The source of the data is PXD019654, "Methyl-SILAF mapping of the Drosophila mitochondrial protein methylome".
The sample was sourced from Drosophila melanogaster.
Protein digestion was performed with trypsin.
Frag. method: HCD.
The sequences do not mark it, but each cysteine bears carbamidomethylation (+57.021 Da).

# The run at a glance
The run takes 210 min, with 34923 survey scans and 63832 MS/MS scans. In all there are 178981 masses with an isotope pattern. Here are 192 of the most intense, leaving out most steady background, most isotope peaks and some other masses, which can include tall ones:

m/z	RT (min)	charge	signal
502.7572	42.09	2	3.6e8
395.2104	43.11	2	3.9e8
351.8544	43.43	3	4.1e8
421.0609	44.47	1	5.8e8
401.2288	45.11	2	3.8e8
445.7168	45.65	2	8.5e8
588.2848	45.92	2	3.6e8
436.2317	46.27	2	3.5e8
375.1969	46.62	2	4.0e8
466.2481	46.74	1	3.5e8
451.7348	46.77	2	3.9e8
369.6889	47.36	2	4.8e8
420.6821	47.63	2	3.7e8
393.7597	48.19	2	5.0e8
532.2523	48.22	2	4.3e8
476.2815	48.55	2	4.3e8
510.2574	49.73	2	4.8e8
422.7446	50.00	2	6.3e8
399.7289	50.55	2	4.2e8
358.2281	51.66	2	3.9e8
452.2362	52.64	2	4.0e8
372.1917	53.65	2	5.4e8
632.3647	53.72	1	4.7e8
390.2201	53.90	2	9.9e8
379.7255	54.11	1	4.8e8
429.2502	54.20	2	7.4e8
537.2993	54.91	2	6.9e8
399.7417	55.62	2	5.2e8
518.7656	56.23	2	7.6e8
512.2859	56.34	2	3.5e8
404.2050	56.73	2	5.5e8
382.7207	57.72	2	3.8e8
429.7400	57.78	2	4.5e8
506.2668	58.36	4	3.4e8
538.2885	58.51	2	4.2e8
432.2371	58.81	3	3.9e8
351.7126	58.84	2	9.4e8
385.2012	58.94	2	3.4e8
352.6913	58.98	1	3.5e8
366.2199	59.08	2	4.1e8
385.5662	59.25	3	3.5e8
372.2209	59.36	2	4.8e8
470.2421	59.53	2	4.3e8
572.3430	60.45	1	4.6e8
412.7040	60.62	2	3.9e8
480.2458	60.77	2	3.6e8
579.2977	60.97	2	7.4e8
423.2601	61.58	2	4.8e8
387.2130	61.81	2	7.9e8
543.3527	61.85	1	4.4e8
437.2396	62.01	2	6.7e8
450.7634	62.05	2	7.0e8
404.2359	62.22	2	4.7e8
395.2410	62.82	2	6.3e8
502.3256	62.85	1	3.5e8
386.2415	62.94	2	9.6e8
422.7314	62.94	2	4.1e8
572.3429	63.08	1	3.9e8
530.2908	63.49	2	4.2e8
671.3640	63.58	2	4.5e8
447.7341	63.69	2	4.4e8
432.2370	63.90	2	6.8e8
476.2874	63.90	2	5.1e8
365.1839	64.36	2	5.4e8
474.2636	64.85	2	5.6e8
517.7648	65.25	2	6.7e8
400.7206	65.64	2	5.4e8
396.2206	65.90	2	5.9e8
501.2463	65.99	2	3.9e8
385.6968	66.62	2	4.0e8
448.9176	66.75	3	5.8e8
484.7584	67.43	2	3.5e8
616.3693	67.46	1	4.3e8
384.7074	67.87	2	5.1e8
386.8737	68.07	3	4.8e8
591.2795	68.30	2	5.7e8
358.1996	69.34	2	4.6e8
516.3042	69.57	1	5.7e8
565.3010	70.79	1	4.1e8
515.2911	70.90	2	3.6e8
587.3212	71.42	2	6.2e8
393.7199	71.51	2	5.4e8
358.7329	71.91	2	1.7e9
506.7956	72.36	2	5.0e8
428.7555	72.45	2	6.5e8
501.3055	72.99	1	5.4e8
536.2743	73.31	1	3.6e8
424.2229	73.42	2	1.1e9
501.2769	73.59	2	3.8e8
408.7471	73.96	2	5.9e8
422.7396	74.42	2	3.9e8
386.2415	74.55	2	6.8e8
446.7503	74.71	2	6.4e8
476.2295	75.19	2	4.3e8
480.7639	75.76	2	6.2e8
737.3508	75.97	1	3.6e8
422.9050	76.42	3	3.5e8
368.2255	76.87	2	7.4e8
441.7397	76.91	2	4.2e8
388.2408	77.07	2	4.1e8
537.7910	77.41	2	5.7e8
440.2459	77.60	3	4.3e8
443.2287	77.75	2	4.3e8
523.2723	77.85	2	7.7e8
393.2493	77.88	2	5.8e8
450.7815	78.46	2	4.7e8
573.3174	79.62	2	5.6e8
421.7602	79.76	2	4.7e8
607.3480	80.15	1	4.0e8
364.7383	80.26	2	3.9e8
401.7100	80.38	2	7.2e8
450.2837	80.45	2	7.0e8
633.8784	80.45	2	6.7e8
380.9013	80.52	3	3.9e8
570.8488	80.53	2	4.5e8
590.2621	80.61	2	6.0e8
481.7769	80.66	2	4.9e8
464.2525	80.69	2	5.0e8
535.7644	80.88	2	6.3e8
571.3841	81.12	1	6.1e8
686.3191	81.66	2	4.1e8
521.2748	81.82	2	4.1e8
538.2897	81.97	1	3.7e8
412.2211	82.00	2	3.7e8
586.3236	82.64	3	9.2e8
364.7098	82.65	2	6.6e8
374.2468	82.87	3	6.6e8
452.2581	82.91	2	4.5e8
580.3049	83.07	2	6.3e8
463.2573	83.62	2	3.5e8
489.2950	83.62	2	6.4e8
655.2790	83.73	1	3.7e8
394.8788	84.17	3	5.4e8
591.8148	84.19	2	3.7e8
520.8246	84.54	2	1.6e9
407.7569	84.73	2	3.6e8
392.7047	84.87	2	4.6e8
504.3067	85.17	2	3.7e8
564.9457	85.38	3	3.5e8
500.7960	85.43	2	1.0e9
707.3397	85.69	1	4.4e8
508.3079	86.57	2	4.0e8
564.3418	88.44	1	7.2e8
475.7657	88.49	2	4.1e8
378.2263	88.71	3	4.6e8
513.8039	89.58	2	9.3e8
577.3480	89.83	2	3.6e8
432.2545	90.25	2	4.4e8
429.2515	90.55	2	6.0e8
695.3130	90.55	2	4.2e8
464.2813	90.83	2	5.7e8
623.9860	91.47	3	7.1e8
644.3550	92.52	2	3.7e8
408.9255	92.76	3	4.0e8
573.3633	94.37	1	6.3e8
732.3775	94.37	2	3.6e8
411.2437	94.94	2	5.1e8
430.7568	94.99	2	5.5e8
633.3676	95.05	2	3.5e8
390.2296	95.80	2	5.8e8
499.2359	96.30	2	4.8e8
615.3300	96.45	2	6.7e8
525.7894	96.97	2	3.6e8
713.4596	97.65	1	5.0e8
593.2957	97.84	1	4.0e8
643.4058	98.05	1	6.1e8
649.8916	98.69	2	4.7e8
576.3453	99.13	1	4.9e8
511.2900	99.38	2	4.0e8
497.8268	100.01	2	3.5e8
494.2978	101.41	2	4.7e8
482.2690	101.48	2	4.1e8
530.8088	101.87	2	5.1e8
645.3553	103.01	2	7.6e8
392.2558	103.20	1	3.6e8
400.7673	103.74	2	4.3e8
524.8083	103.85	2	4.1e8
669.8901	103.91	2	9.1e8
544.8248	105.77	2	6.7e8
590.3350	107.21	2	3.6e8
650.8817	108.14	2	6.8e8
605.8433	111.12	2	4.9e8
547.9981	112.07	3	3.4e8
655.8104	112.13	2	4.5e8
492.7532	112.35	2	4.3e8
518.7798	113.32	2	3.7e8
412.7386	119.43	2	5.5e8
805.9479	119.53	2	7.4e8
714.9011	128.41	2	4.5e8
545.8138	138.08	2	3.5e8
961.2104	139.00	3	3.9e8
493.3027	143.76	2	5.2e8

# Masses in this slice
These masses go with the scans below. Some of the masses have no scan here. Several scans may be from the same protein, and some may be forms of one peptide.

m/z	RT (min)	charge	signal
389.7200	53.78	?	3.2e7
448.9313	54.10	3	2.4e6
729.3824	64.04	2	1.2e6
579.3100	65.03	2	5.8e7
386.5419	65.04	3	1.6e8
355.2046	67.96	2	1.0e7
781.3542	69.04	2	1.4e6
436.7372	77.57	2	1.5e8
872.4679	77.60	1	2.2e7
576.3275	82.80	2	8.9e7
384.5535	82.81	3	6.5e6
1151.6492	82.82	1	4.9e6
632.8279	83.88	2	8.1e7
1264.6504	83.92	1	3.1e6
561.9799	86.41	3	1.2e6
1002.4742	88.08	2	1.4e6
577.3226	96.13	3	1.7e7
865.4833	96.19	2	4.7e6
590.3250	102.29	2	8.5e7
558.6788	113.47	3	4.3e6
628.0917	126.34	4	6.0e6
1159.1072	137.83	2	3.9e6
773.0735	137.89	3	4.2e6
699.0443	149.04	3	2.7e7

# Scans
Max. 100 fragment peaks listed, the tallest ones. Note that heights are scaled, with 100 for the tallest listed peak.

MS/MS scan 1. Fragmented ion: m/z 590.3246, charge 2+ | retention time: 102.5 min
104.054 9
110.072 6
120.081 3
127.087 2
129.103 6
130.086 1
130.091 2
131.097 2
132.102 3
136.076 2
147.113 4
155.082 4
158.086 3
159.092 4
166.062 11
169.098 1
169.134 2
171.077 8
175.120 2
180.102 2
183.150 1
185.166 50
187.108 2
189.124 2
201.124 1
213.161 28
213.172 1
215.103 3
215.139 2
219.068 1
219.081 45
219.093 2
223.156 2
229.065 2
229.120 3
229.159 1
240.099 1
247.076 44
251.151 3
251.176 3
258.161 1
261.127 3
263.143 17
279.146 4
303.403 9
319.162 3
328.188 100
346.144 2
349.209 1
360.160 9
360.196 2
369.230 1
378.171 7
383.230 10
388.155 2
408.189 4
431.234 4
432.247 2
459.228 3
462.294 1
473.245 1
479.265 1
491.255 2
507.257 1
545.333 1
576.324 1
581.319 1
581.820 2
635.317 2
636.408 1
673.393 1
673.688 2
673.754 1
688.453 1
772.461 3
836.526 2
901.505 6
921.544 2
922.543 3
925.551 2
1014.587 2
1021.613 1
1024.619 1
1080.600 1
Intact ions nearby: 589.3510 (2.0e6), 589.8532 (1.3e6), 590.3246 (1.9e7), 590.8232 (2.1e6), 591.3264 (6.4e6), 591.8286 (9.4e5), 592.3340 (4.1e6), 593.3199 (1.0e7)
Explained peaks: {"166.062": "b1", "110.072": "immonium H", "129.103": "y1-H2O", "901.505": "y8", "147.113": "y1", "279.146": "b2", "408.189": "b3", "251.151": "a2", "319.162": "y3", "772.461": "y7", "432.247": "y4", "635.317": "b5", "1014.587": "y9", "507.257": "b4", "130.086": "y1-NH3", "479.265": "a4", "545.333": "y5", "581.319": "precursor-H2O^2+", "673.393": "y6"}
Putative peptide: (+27.99)-HIEVQLLGDK [moderate]

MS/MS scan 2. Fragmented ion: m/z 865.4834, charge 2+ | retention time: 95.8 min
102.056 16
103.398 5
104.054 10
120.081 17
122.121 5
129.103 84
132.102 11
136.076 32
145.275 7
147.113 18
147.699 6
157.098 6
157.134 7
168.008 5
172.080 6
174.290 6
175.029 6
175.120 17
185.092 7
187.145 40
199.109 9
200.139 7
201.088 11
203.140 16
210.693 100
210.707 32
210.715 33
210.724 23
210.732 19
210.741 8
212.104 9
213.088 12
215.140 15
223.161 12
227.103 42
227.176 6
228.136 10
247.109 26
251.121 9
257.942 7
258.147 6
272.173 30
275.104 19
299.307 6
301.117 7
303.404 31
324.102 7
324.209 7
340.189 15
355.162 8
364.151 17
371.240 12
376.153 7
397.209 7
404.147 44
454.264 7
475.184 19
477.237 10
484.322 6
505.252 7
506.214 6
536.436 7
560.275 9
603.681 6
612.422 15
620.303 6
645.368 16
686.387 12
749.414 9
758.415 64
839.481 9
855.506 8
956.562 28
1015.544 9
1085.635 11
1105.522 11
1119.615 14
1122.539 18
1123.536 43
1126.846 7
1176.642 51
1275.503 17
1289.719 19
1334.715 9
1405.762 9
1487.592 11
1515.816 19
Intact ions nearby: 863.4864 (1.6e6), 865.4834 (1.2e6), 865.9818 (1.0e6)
Explained peaks: {"758.415": "y13^2+", "1176.642": "y10", "187.145": "a2", "136.076": "immonium Y", "272.173": "y2", "956.562": "y8", "1289.719": "y11", "1515.816": "y13", "175.120": "y1", "102.056": "immonium E", "645.368": "y11^2+", "612.422": "y5", "215.140": "b2", "340.189": "int LPE", "1119.615": "y9", "371.240": "y3", "749.414": "y13-H2O^2+", "560.275": "int PELGY", "855.506": "y7", "397.209": "int PELG", "484.322": "y4"}
Putative peptide: TLPELGYTQDKIVPR [very high]

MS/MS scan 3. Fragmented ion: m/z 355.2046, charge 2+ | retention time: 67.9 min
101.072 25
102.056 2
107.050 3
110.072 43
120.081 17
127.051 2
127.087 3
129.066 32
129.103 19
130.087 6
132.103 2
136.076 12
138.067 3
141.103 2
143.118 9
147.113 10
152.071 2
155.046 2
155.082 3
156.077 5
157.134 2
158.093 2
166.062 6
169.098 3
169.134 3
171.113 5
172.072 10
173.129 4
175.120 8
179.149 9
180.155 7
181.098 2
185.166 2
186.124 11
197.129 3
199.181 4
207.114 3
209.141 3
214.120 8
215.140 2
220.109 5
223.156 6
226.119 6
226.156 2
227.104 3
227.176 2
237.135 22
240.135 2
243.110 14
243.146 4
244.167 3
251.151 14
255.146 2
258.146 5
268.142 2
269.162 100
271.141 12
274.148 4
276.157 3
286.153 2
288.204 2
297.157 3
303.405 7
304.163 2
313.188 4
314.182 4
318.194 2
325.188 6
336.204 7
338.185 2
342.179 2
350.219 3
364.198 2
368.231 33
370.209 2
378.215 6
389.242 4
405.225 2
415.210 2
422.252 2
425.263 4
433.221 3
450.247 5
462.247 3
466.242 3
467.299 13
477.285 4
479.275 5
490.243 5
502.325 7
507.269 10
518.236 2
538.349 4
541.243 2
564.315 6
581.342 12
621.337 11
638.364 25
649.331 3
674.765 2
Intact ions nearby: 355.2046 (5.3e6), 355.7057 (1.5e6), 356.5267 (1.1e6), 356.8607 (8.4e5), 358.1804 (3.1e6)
Explained peaks: {"269.162": "y2", "110.072": "immonium H", "368.231": "y3", "129.066": "b2", "638.364": "y6", "101.072": "a2", "237.135": "int VH", "251.151": "y2-H2O", "243.110": "b3", "467.299": "y4", "271.141": "int GNV", "581.342": "y5", "621.337": "y6-NH3", "186.124": "int NV-CO", "172.072": "int GN", "214.120": "int NV", "336.204": "int VVH", "564.315": "y5-NH3", "450.247": "int NVVH", "314.182": "a4", "313.188": "int NVV", "209.141": "int VH-CO", "350.219": "y3-H2O", "370.209": "int GNVV", "342.179": "b4", "132.103": "y1"}
Putative peptide: AGNVVHL [very high]

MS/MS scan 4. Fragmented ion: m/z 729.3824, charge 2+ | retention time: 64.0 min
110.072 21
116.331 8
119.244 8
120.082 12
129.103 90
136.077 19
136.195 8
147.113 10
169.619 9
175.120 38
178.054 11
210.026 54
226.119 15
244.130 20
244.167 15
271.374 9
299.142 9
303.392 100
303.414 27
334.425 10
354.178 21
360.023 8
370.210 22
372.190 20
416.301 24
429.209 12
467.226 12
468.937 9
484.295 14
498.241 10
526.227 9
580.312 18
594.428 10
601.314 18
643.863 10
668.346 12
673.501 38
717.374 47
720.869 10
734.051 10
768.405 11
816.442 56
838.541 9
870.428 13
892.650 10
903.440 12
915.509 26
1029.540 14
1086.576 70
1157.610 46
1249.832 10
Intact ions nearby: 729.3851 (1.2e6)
Explained peaks: {"1086.576": "y9", "816.442": "y6", "717.374": "y5", "1157.610": "y10", "175.120": "y1", "915.509": "y7", "370.210": "int GNVV", "110.072": "immonium H", "354.178": "b4-H2O", "372.190": "b4", "136.077": "immonium Y", "580.312": "y4", "1029.540": "y8", "429.209": "b5", "467.226": "y3", "720.869": "precursor-NH3^2+", "526.227": "b6-NH3"}
Putative peptide: GDKAGNVVHLYER [very high]

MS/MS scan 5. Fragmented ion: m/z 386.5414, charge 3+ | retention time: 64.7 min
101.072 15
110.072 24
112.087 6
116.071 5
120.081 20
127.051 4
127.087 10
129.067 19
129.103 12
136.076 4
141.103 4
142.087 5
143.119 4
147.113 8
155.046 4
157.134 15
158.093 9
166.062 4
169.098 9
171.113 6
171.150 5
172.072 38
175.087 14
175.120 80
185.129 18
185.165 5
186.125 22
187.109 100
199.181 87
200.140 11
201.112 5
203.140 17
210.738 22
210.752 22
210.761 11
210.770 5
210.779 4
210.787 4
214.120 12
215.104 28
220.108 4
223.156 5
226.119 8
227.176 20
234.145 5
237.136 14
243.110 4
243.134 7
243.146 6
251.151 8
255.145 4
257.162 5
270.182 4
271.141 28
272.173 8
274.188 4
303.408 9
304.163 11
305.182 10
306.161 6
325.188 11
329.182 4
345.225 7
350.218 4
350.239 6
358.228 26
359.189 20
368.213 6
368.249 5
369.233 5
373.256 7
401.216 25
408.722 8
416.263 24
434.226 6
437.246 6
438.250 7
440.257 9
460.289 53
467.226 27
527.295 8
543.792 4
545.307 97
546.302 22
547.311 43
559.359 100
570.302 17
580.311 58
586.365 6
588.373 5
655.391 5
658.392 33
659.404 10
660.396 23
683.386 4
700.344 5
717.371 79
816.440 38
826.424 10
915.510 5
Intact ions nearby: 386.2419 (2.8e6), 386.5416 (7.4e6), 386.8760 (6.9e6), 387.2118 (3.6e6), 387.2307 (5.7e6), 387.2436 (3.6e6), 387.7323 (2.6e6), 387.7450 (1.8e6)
Against scan 4, the neutral mass is about 300.15 Da lighter. Recurring here: scan 4's y1, y3, y4, y5, y6 and y7. Moved by the same mass: scan 4's b5 to 129.067 (b2 here).
Explained peaks: {"175.120": "y1", "717.371": "y5", "580.311": "y4", "816.440": "y6", "271.141": "int GNV", "467.226": "y3", "110.072": "immonium H", "359.189": "y5^2+", "129.067": "b2", "101.072": "a2", "304.163": "y2", "158.093": "y1-NH3", "408.722": "y6^2+", "112.087": "immonium R-NH3", "915.510": "y7", "700.344": "y5-NH3", "350.218": "int VHL", "243.110": "b3", "543.792": "y9^2+", "136.076": "immonium Y"}
Putative peptide: AGNVVHLYER [very high]

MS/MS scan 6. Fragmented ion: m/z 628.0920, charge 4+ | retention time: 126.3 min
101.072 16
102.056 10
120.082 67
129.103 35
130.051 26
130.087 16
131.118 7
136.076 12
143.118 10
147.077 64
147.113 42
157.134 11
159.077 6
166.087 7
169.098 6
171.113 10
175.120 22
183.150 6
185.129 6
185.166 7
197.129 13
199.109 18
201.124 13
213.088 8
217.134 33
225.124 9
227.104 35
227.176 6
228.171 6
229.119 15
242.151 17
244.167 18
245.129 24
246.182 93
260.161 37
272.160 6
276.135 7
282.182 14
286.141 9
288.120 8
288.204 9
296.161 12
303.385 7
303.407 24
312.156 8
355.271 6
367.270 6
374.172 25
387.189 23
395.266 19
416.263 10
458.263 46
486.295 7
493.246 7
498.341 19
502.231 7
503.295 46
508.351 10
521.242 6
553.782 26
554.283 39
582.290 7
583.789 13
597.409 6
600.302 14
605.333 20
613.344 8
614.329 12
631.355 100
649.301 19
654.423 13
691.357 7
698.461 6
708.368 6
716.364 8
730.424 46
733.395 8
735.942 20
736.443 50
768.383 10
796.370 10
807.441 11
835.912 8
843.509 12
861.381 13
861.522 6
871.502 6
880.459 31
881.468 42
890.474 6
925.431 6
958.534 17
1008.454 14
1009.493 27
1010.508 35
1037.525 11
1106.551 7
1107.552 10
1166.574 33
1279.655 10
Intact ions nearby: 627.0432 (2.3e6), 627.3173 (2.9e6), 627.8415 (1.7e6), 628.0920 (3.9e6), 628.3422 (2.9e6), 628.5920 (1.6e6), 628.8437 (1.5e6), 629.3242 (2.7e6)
Explained peaks: {"631.355": "y5", "730.424": "y6", "503.295": "y4", "1166.574": "b10", "387.189": "int TGID", "175.120": "y1", "242.151": "b2", "958.534": "y8", "101.072": "immonium Q", "583.789": "b10^2+", "843.509": "y7", "614.329": "y5-NH3", "807.441": "b7", "1037.525": "b9", "102.056": "immonium E", "1279.655": "b11", "416.263": "y3", "286.141": "int GID", "225.124": "b2-NH3", "288.204": "y2", "613.344": "y5-H2O", "272.160": "int ITG", "708.368": "b6", "890.474": "b8-H2O"}
Putative peptide: LQVEHTVTEEITGIDLVQSQIR with an M+1 precursor [very high]

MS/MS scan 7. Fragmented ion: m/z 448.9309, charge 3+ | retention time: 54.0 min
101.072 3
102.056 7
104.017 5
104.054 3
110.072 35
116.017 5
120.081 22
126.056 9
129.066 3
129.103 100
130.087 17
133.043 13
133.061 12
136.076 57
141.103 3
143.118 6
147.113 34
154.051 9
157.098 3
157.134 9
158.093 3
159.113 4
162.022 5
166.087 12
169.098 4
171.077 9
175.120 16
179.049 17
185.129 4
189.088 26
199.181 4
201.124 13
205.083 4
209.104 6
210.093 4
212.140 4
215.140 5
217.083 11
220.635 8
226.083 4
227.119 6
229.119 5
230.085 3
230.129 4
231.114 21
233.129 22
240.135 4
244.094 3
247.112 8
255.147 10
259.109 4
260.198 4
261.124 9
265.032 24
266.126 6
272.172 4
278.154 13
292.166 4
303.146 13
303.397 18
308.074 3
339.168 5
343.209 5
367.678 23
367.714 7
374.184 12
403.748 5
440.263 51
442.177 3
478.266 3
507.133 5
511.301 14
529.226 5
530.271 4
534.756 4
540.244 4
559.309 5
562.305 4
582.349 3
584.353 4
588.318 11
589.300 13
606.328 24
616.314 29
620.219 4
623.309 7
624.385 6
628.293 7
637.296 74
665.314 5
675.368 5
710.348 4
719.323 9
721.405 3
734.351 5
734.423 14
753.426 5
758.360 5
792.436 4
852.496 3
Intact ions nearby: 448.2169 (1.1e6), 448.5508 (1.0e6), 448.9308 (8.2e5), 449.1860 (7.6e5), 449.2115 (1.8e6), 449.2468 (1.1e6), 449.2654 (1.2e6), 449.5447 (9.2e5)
Explained peaks: {"440.263": "y4", "110.072": "immonium H", "175.120": "y1", "511.301": "y5", "255.147": "y2-NH3", "220.635": "y4^2+", "102.056": "immonium E", "266.126": "b2", "624.385": "y6", "343.209": "y3", "753.426": "y7", "272.172": "y2", "101.072": "immonium Q", "158.093": "y1-NH3", "852.496": "y8", "721.405": "b6"}
Putative peptide: HQKVVEIAPAPR [very high]

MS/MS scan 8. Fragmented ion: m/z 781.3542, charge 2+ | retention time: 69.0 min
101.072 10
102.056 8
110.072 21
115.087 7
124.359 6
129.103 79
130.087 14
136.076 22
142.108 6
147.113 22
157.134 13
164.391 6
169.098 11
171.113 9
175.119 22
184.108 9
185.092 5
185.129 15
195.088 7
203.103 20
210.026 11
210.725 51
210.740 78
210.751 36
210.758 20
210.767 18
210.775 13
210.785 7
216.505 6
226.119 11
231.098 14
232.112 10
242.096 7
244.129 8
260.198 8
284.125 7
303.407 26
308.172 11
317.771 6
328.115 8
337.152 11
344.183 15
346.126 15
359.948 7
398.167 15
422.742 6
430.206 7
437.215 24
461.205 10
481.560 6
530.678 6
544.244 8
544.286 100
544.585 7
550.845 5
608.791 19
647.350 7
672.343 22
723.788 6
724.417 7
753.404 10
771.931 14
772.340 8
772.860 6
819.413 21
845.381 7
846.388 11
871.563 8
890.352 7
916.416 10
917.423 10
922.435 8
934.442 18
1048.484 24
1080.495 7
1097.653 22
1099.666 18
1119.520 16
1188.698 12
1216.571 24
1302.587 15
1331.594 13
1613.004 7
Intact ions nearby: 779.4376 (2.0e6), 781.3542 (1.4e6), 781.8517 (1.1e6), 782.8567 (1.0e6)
Explained peaks: {"544.286": "y5", "1048.484": "y9", "1216.571": "y11", "672.343": "y6", "175.119": "y1", "819.413": "y7", "203.103": "a2", "608.791": "y11^2+", "934.442": "y8", "1119.520": "y10", "398.167": "int DPAN", "346.126": "b3", "231.098": "b2", "1331.594": "y12", "917.423": "y8-NH3", "101.072": "immonium Q", "328.115": "b3-H2O", "772.340": "precursor-H2O^2+", "102.056": "immonium E", "284.125": "int DPA", "890.352": "b8", "430.206": "y4-NH3"}
Putative peptide: TEDPANDFQPNTGR [very high]

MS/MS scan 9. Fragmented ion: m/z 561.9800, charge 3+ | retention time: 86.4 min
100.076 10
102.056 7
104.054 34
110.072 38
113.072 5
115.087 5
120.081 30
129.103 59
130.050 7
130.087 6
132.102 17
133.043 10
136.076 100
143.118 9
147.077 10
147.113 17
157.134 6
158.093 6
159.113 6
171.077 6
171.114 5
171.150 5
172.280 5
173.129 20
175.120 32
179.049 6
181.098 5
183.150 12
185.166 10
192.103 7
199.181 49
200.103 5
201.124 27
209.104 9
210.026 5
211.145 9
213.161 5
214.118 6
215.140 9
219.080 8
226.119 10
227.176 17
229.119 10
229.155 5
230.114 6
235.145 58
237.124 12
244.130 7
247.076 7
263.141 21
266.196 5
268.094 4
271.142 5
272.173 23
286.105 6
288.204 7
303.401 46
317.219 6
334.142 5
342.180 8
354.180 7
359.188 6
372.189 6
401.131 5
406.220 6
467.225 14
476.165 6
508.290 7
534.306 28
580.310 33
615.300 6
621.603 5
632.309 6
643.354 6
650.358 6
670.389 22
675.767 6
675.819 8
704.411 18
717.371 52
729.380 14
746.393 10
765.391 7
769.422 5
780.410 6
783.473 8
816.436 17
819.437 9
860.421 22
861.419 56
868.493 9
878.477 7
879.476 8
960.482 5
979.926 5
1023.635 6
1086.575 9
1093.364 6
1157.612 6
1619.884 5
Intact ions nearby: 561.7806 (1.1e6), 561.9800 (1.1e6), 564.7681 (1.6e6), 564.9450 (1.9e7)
Against scan 4, the neutral mass is about 226.17 Da heavier. Shared peaks include that scan's y1, y3, y4, y5, y6, y9 and y10.
Explained peaks: {"136.076": "immonium Y", "717.371": "y5", "199.181": "a2", "110.072": "immonium H", "580.310": "y4", "175.120": "y1", "227.176": "b2", "816.436": "y6", "729.380": "y13^2+", "467.225": "y3", "868.493": "b9", "1086.575": "y9", "342.180": "int AGNV", "102.056": "immonium E", "158.093": "y1-NH3", "372.189": "int GDKA", "1157.612": "y10", "359.188": "y5^2+", "643.354": "y11^2+", "769.422": "b8", "271.142": "int GNV"}
Putative peptide: LLGDKAGNVVHLYER [very high]

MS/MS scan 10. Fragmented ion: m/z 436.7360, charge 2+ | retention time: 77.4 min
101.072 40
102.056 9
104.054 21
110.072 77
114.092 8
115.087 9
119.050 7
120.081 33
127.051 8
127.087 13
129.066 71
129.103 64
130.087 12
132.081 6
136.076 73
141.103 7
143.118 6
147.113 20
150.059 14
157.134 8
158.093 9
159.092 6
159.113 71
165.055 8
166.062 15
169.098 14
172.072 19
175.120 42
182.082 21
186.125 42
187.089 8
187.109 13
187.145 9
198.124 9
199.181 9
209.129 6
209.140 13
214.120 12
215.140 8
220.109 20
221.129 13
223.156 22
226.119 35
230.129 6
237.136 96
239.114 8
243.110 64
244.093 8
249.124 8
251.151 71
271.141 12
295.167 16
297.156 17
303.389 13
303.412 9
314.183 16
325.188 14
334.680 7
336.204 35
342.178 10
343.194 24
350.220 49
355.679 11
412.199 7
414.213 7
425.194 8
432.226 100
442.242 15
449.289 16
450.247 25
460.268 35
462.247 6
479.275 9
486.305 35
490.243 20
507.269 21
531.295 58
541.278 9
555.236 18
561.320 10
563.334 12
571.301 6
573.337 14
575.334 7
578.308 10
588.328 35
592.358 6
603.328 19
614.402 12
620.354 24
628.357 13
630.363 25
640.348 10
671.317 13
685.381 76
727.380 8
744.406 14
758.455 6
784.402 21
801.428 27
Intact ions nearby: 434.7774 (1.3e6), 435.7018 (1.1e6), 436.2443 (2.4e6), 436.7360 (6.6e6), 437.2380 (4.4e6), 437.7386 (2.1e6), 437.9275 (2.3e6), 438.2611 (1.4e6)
Relative to scan 3, this peptide measures about 163.06 Da heavier. The peaks in common include scan 3's b2, b3 and b4. Shifted by that mass: scan 3's y1 to 295.167 (y2 here), y2 to 432.226 (y3 here), y3 to 531.295 (y4 here), y4 to 630.363 (y5 here), y5 to 744.406 (y6 here).
Explained peaks: {"432.226": "y3", "110.072": "immonium H", "136.076": "immonium Y", "129.066": "b2", "243.110": "b3", "531.295": "y4", "350.220": "int VHL", "101.072": "a2", "336.204": "int VVH", "801.428": "y7", "630.363": "y5", "450.247": "int NVVH", "182.082": "y1", "784.402": "y7-NH3", "295.167": "y2", "449.289": "int VVHL", "314.183": "a4", "744.406": "y6", "271.141": "int GNV", "342.178": "b4", "578.308": "b6", "727.380": "y6-NH3", "414.213": "y3-H2O"}
Putative peptide: AGNVVHLY [very high]

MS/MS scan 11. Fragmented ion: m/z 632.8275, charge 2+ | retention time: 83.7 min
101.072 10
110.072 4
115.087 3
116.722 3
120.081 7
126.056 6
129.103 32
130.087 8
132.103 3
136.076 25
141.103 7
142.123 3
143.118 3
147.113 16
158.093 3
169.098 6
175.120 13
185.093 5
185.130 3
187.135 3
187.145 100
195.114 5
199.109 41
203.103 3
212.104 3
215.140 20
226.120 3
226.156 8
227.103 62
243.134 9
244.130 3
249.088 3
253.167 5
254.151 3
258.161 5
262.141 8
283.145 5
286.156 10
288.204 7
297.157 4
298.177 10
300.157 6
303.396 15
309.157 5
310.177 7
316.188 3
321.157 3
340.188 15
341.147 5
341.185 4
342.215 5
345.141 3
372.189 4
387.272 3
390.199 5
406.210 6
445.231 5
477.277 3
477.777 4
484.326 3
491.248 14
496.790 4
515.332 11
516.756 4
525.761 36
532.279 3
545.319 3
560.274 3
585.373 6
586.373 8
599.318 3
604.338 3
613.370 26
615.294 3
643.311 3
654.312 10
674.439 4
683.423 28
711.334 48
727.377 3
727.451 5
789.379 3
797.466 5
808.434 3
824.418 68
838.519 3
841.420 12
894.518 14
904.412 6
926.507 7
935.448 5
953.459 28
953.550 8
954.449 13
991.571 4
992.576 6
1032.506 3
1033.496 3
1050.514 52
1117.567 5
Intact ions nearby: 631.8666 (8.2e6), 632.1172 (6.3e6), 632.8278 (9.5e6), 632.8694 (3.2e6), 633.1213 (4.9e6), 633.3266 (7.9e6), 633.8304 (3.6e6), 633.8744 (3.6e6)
Relative to scan 2, this peptide measures about 465.31 Da lighter. Shared peaks include that scan's b2. Moved by the same mass: scan 2's y5 to 147.113 (y1 here), y7 to 390.199 (y3 here), y8 to 491.248 (y4 here), y9 to 654.312 (y5 here), y10 to 711.334 (y6 here).
Explained peaks: {"187.145": "a2", "824.418": "y7", "227.103": "int PE", "1050.514": "y9", "711.334": "y6", "199.109": "int PE-CO", "525.761": "y9^2+", "129.103": "y1-H2O", "953.459": "y8", "136.076": "immonium Y", "215.140": "b2", "147.113": "y1", "340.188": "int LPE", "491.248": "y4", "654.312": "y5", "101.072": "immonium Q", "243.134": "int EL", "130.087": "y1-NH3", "262.141": "y2", "300.157": "int ELG", "390.199": "y3", "935.448": "y8-H2O", "516.756": "y9-H2O^2+", "372.189": "y3-H2O", "244.130": "y2-H2O", "1032.506": "y9-H2O", "560.274": "int PELGY", "345.141": "int TQD", "1033.496": "y9-NH3"}
Putative peptide: TLPELGYTQDK [very high]

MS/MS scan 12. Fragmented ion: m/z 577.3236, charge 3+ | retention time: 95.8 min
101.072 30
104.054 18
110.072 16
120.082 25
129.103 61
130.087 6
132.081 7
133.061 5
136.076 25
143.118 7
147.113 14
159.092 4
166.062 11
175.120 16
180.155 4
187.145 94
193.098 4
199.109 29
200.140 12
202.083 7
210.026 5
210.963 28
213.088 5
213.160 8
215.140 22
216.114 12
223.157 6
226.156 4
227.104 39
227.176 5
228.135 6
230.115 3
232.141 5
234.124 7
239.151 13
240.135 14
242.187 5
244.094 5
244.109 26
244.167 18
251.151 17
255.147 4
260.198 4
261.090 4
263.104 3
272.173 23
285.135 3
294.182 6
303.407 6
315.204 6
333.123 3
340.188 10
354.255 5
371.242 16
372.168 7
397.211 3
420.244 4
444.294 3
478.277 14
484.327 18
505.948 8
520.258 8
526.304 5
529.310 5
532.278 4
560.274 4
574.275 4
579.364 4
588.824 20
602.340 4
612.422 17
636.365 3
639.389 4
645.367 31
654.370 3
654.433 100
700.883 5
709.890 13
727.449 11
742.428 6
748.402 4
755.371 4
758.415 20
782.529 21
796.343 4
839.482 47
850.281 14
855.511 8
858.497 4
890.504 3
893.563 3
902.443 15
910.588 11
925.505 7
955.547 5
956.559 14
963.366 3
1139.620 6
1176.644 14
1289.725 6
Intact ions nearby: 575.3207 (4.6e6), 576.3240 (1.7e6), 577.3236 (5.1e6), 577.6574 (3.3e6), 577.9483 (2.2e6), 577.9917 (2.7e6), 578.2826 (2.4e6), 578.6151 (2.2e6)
The same neutral mass as scan 2, at another charge and at about the same time. The peaks in common include scan 2's y4, y5, y7, y8, y10, y11, y11^2+ and y13^2+.
Explained peaks: {"187.145": "a2", "645.367": "y11^2+", "101.072": "immonium Q", "136.076": "immonium Y", "272.173": "y2", "215.140": "b2", "588.824": "y10^2+", "758.415": "y13^2+", "484.327": "y4", "612.422": "y5", "175.120": "y1", "371.242": "y3", "956.559": "y8", "1176.644": "y10", "709.890": "y12^2+", "727.449": "y6", "340.188": "int LPE", "855.511": "y7", "505.948": "y13^3+", "1289.725": "y11", "294.182": "b3-H2O", "700.883": "y12-H2O^2+", "560.274": "int PELGY", "255.147": "y2-NH3", "636.365": "y11-H2O^2+", "397.211": "int PELG"}
Putative peptide: TLPELGYTQDKIVPR [very high]

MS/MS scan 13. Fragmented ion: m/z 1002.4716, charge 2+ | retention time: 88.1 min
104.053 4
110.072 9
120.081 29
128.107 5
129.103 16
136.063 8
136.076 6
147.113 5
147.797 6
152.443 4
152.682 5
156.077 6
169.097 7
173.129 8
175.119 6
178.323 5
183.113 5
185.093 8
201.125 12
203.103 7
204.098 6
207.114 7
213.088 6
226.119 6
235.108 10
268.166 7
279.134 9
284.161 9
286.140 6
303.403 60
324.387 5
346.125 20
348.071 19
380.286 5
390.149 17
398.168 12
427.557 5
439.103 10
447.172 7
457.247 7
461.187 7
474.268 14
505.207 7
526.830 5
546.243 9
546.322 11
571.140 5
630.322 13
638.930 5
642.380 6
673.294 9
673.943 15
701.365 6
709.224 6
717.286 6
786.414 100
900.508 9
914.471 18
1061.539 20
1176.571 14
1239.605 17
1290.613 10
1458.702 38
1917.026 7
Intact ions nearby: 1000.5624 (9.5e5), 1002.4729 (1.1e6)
Explained peaks: {"786.414": "y7", "1458.702": "y13", "120.081": "immonium F", "1061.539": "y9", "346.125": "int TED", "914.471": "y8", "1176.571": "y10", "474.268": "y4", "201.125": "b2", "398.168": "int DPAN", "1290.613": "y11", "673.294": "int PANDFQ", "546.243": "b5", "284.161": "b3-H2O", "173.129": "a2", "447.172": "int TTED", "457.247": "y4-NH3", "505.207": "int NDFQ", "183.113": "b2-H2O"}
Putative peptide: VTTEDPANDFQPNTGRLE [high]

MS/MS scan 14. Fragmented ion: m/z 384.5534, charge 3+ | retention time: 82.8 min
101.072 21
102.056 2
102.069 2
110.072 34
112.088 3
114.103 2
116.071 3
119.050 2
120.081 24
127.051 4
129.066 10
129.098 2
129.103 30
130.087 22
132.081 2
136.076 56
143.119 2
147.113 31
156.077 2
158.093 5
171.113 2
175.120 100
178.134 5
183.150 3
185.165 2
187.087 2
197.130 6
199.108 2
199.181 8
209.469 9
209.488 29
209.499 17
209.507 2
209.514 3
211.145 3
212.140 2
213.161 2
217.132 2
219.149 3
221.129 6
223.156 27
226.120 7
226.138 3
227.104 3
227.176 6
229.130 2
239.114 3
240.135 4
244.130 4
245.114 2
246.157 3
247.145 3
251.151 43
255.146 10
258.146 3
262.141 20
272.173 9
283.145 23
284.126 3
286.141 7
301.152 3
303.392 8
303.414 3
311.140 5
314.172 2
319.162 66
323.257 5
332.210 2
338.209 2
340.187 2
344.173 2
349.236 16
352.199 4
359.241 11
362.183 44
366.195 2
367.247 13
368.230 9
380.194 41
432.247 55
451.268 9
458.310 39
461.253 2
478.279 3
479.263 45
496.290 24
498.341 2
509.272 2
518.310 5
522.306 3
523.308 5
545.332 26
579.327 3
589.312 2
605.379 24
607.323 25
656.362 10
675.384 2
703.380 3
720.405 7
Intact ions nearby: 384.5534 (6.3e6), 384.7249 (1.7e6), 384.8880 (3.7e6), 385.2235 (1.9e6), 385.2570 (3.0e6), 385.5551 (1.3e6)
Explained peaks: {"319.162": "y3", "432.247": "y4", "479.263": "b4", "362.183": "b3-H2O", "251.151": "b2", "380.194": "b3", "110.072": "immonium H", "147.113": "y1", "129.103": "y1-H2O", "223.156": "a2", "545.332": "y5", "607.323": "b5", "130.087": "y1-NH3", "101.072": "immonium Q", "262.141": "y2", "656.362": "y6-NH3", "451.268": "a4", "199.181": "int LL-CO", "286.141": "int LGD", "720.405": "b6", "227.176": "int LL", "244.130": "y2-H2O", "240.135": "b4^2+", "352.199": "a3", "301.152": "y3-H2O", "703.380": "b6-NH3", "579.327": "a5", "143.119": "int LG-CO", "245.114": "y2-NH3", "171.113": "int LG", "589.312": "b5-H2O", "461.253": "b4-H2O", "102.056": "immonium E"}
Putative peptide: HIEVQLLGDK [very high]

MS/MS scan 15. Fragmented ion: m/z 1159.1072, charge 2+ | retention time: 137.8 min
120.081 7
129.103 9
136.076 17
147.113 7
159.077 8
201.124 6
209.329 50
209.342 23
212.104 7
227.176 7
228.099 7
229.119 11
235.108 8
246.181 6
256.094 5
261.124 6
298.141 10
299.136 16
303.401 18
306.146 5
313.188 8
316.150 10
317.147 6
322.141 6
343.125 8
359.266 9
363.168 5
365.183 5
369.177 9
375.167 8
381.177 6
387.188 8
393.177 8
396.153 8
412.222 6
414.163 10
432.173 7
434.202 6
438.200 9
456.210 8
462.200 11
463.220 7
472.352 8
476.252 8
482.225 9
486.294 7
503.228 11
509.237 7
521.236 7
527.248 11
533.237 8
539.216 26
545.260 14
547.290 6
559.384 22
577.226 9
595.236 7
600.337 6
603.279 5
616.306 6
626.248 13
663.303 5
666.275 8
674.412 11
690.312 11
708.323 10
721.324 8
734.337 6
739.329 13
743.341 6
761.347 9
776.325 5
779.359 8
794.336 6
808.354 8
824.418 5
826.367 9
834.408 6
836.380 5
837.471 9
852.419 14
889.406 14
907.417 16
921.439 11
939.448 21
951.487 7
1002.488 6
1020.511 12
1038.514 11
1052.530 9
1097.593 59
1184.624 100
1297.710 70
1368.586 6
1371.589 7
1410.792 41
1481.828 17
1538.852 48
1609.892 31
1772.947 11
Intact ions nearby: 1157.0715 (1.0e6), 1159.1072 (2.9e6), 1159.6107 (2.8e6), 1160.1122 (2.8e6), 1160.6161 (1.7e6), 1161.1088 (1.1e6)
Explained peaks: {"1184.624": "y10", "1297.710": "y11", "1097.593": "y9", "1538.852": "y14", "1410.792": "y12", "1609.892": "y15", "539.216": "int PYYD", "559.384": "y5", "1481.828": "y13", "136.076": "immonium Y", "907.417": "b10", "889.406": "b10-H2O", "545.260": "b6", "626.248": "int PYYDS", "739.329": "int PYYDSL", "1020.511": "b11", "690.312": "b7-H2O", "674.412": "y6", "1772.947": "y16", "527.248": "b6-H2O", "229.119": "b2", "298.141": "b3-H2O", "316.150": "b3", "708.323": "b7", "369.177": "b4-H2O", "129.103": "y1-H2O", "837.471": "y7", "761.347": "b8-H2O", "359.266": "y3", "313.188": "int AGAI", "235.108": "int AY", "779.359": "b8", "456.210": "b5-H2O", "387.188": "b4", "393.177": "int ASAY", "159.077": "int SA", "472.352": "y4", "147.113": "y1", "227.176": "int II", "322.141": "int SAY", "1002.488": "b11-H2O", "201.124": "a2", "246.181": "y2", "261.124": "int PY", "317.147": "int SASA", "363.168": "int AYAG", "306.146": "int AYA", "836.380": "b9"}
Putative peptide: LDSASAYAGAIISPYYDSLLVK [very high]

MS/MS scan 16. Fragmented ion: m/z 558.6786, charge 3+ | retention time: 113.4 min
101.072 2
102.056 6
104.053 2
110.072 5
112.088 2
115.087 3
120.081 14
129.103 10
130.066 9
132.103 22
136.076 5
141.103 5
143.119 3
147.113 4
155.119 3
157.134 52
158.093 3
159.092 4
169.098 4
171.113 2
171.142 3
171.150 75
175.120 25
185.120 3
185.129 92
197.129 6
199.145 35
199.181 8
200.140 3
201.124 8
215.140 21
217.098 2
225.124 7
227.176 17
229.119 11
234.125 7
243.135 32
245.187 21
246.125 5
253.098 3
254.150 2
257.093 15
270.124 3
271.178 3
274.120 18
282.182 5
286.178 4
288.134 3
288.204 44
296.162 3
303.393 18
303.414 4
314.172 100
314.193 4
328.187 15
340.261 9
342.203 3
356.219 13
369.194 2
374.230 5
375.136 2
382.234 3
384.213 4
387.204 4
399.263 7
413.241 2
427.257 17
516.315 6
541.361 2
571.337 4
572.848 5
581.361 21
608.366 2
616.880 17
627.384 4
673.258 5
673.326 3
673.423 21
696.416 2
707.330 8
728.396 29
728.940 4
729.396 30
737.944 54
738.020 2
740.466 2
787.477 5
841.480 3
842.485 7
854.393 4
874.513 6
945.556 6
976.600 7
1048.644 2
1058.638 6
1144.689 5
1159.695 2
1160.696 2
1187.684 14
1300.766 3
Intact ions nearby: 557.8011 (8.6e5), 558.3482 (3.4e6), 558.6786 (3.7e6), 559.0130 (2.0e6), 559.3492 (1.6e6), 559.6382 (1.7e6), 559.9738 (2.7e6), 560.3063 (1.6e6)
Explained peaks: {"314.172": "int EIA", "171.150": "a2", "737.944": "y13^2+", "288.204": "y2", "199.145": "b2", "175.120": "y1", "581.361": "y10^2+", "673.423": "y12^2+", "616.880": "y11^2+", "328.187": "b3", "356.219": "int IEI", "976.600": "y8-NH3", "102.056": "immonium E", "787.477": "y14^2+", "1144.689": "y10-NH3", "572.848": "y10-NH3^2+", "282.182": "int IAP", "627.384": "y5", "728.940": "y13-H2O^2+", "314.193": "y5^2+", "296.162": "int EIA-H2O", "158.093": "y1-NH3", "342.203": "int VEI", "271.178": "y2-NH3", "608.366": "y11-NH3^2+", "112.088": "immonium R-NH3", "413.241": "int VEIA", "740.466": "y6"}
Putative peptide: VVEIAPAPRLPIEIR with an M+1 precursor [very high]

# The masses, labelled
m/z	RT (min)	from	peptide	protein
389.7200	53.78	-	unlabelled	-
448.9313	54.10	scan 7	HQKVVEIAPAPR	Pcb
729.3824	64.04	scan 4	GDKAGNVVHLYER	Pcb
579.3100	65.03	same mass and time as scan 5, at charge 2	AGNVVHLYER	Pcb
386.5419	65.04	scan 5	AGNVVHLYER	Pcb
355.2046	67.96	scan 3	AGNVVHL	Pcb
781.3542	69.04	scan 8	TEDPANDFQPNTGR	Pcb
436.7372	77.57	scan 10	AGNVVHLY	Pcb
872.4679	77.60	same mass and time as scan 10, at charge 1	AGNVVHLY	Pcb
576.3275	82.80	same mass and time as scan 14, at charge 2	HIEVQLLGDK	Pcb
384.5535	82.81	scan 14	HIEVQLLGDK	Pcb
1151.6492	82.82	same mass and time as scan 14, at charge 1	HIEVQLLGDK	Pcb
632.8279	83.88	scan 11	TLPELGYTQDK	Pcb
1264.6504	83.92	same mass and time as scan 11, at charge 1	TLPELGYTQDK	Pcb
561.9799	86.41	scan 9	LLGDKAGNVVHLYER	Pcb
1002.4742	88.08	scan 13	VTTEDPANDFQPNTGRLE	Pcb
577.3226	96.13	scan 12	TLPELGYTQDKIVPR	Pcb
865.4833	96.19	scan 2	TLPELGYTQDKIVPR	Pcb
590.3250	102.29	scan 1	(+27.99)-HIEVQLLGDK (uncertain)	Pcb, if the peptide is right
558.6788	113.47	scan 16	VVEIAPAPRLPIEIR with an M+1 precursor	Pcb
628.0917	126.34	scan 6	LQVEHTVTEEITGIDLVQSQIR with an M+1 precursor	Pcb
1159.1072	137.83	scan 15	LDSASAYAGAIISPYYDSLLVK	Pcb
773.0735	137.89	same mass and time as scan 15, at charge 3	LDSASAYAGAIISPYYDSLLVK	Pcb
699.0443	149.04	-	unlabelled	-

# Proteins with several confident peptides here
- Scans 2, 3, 4, 5, 6, 7, 8, 9, 10, 11, 12, 13, 14, 15 and 16: 14 peptides of Pyruvate carboxylase (Pcb, Q0E9E2). These scans cover residues 246-265, 273-290, 331-352, 358-372, 380-397 and 409-430 of its 1197 residues. Scan 1 may belong here too.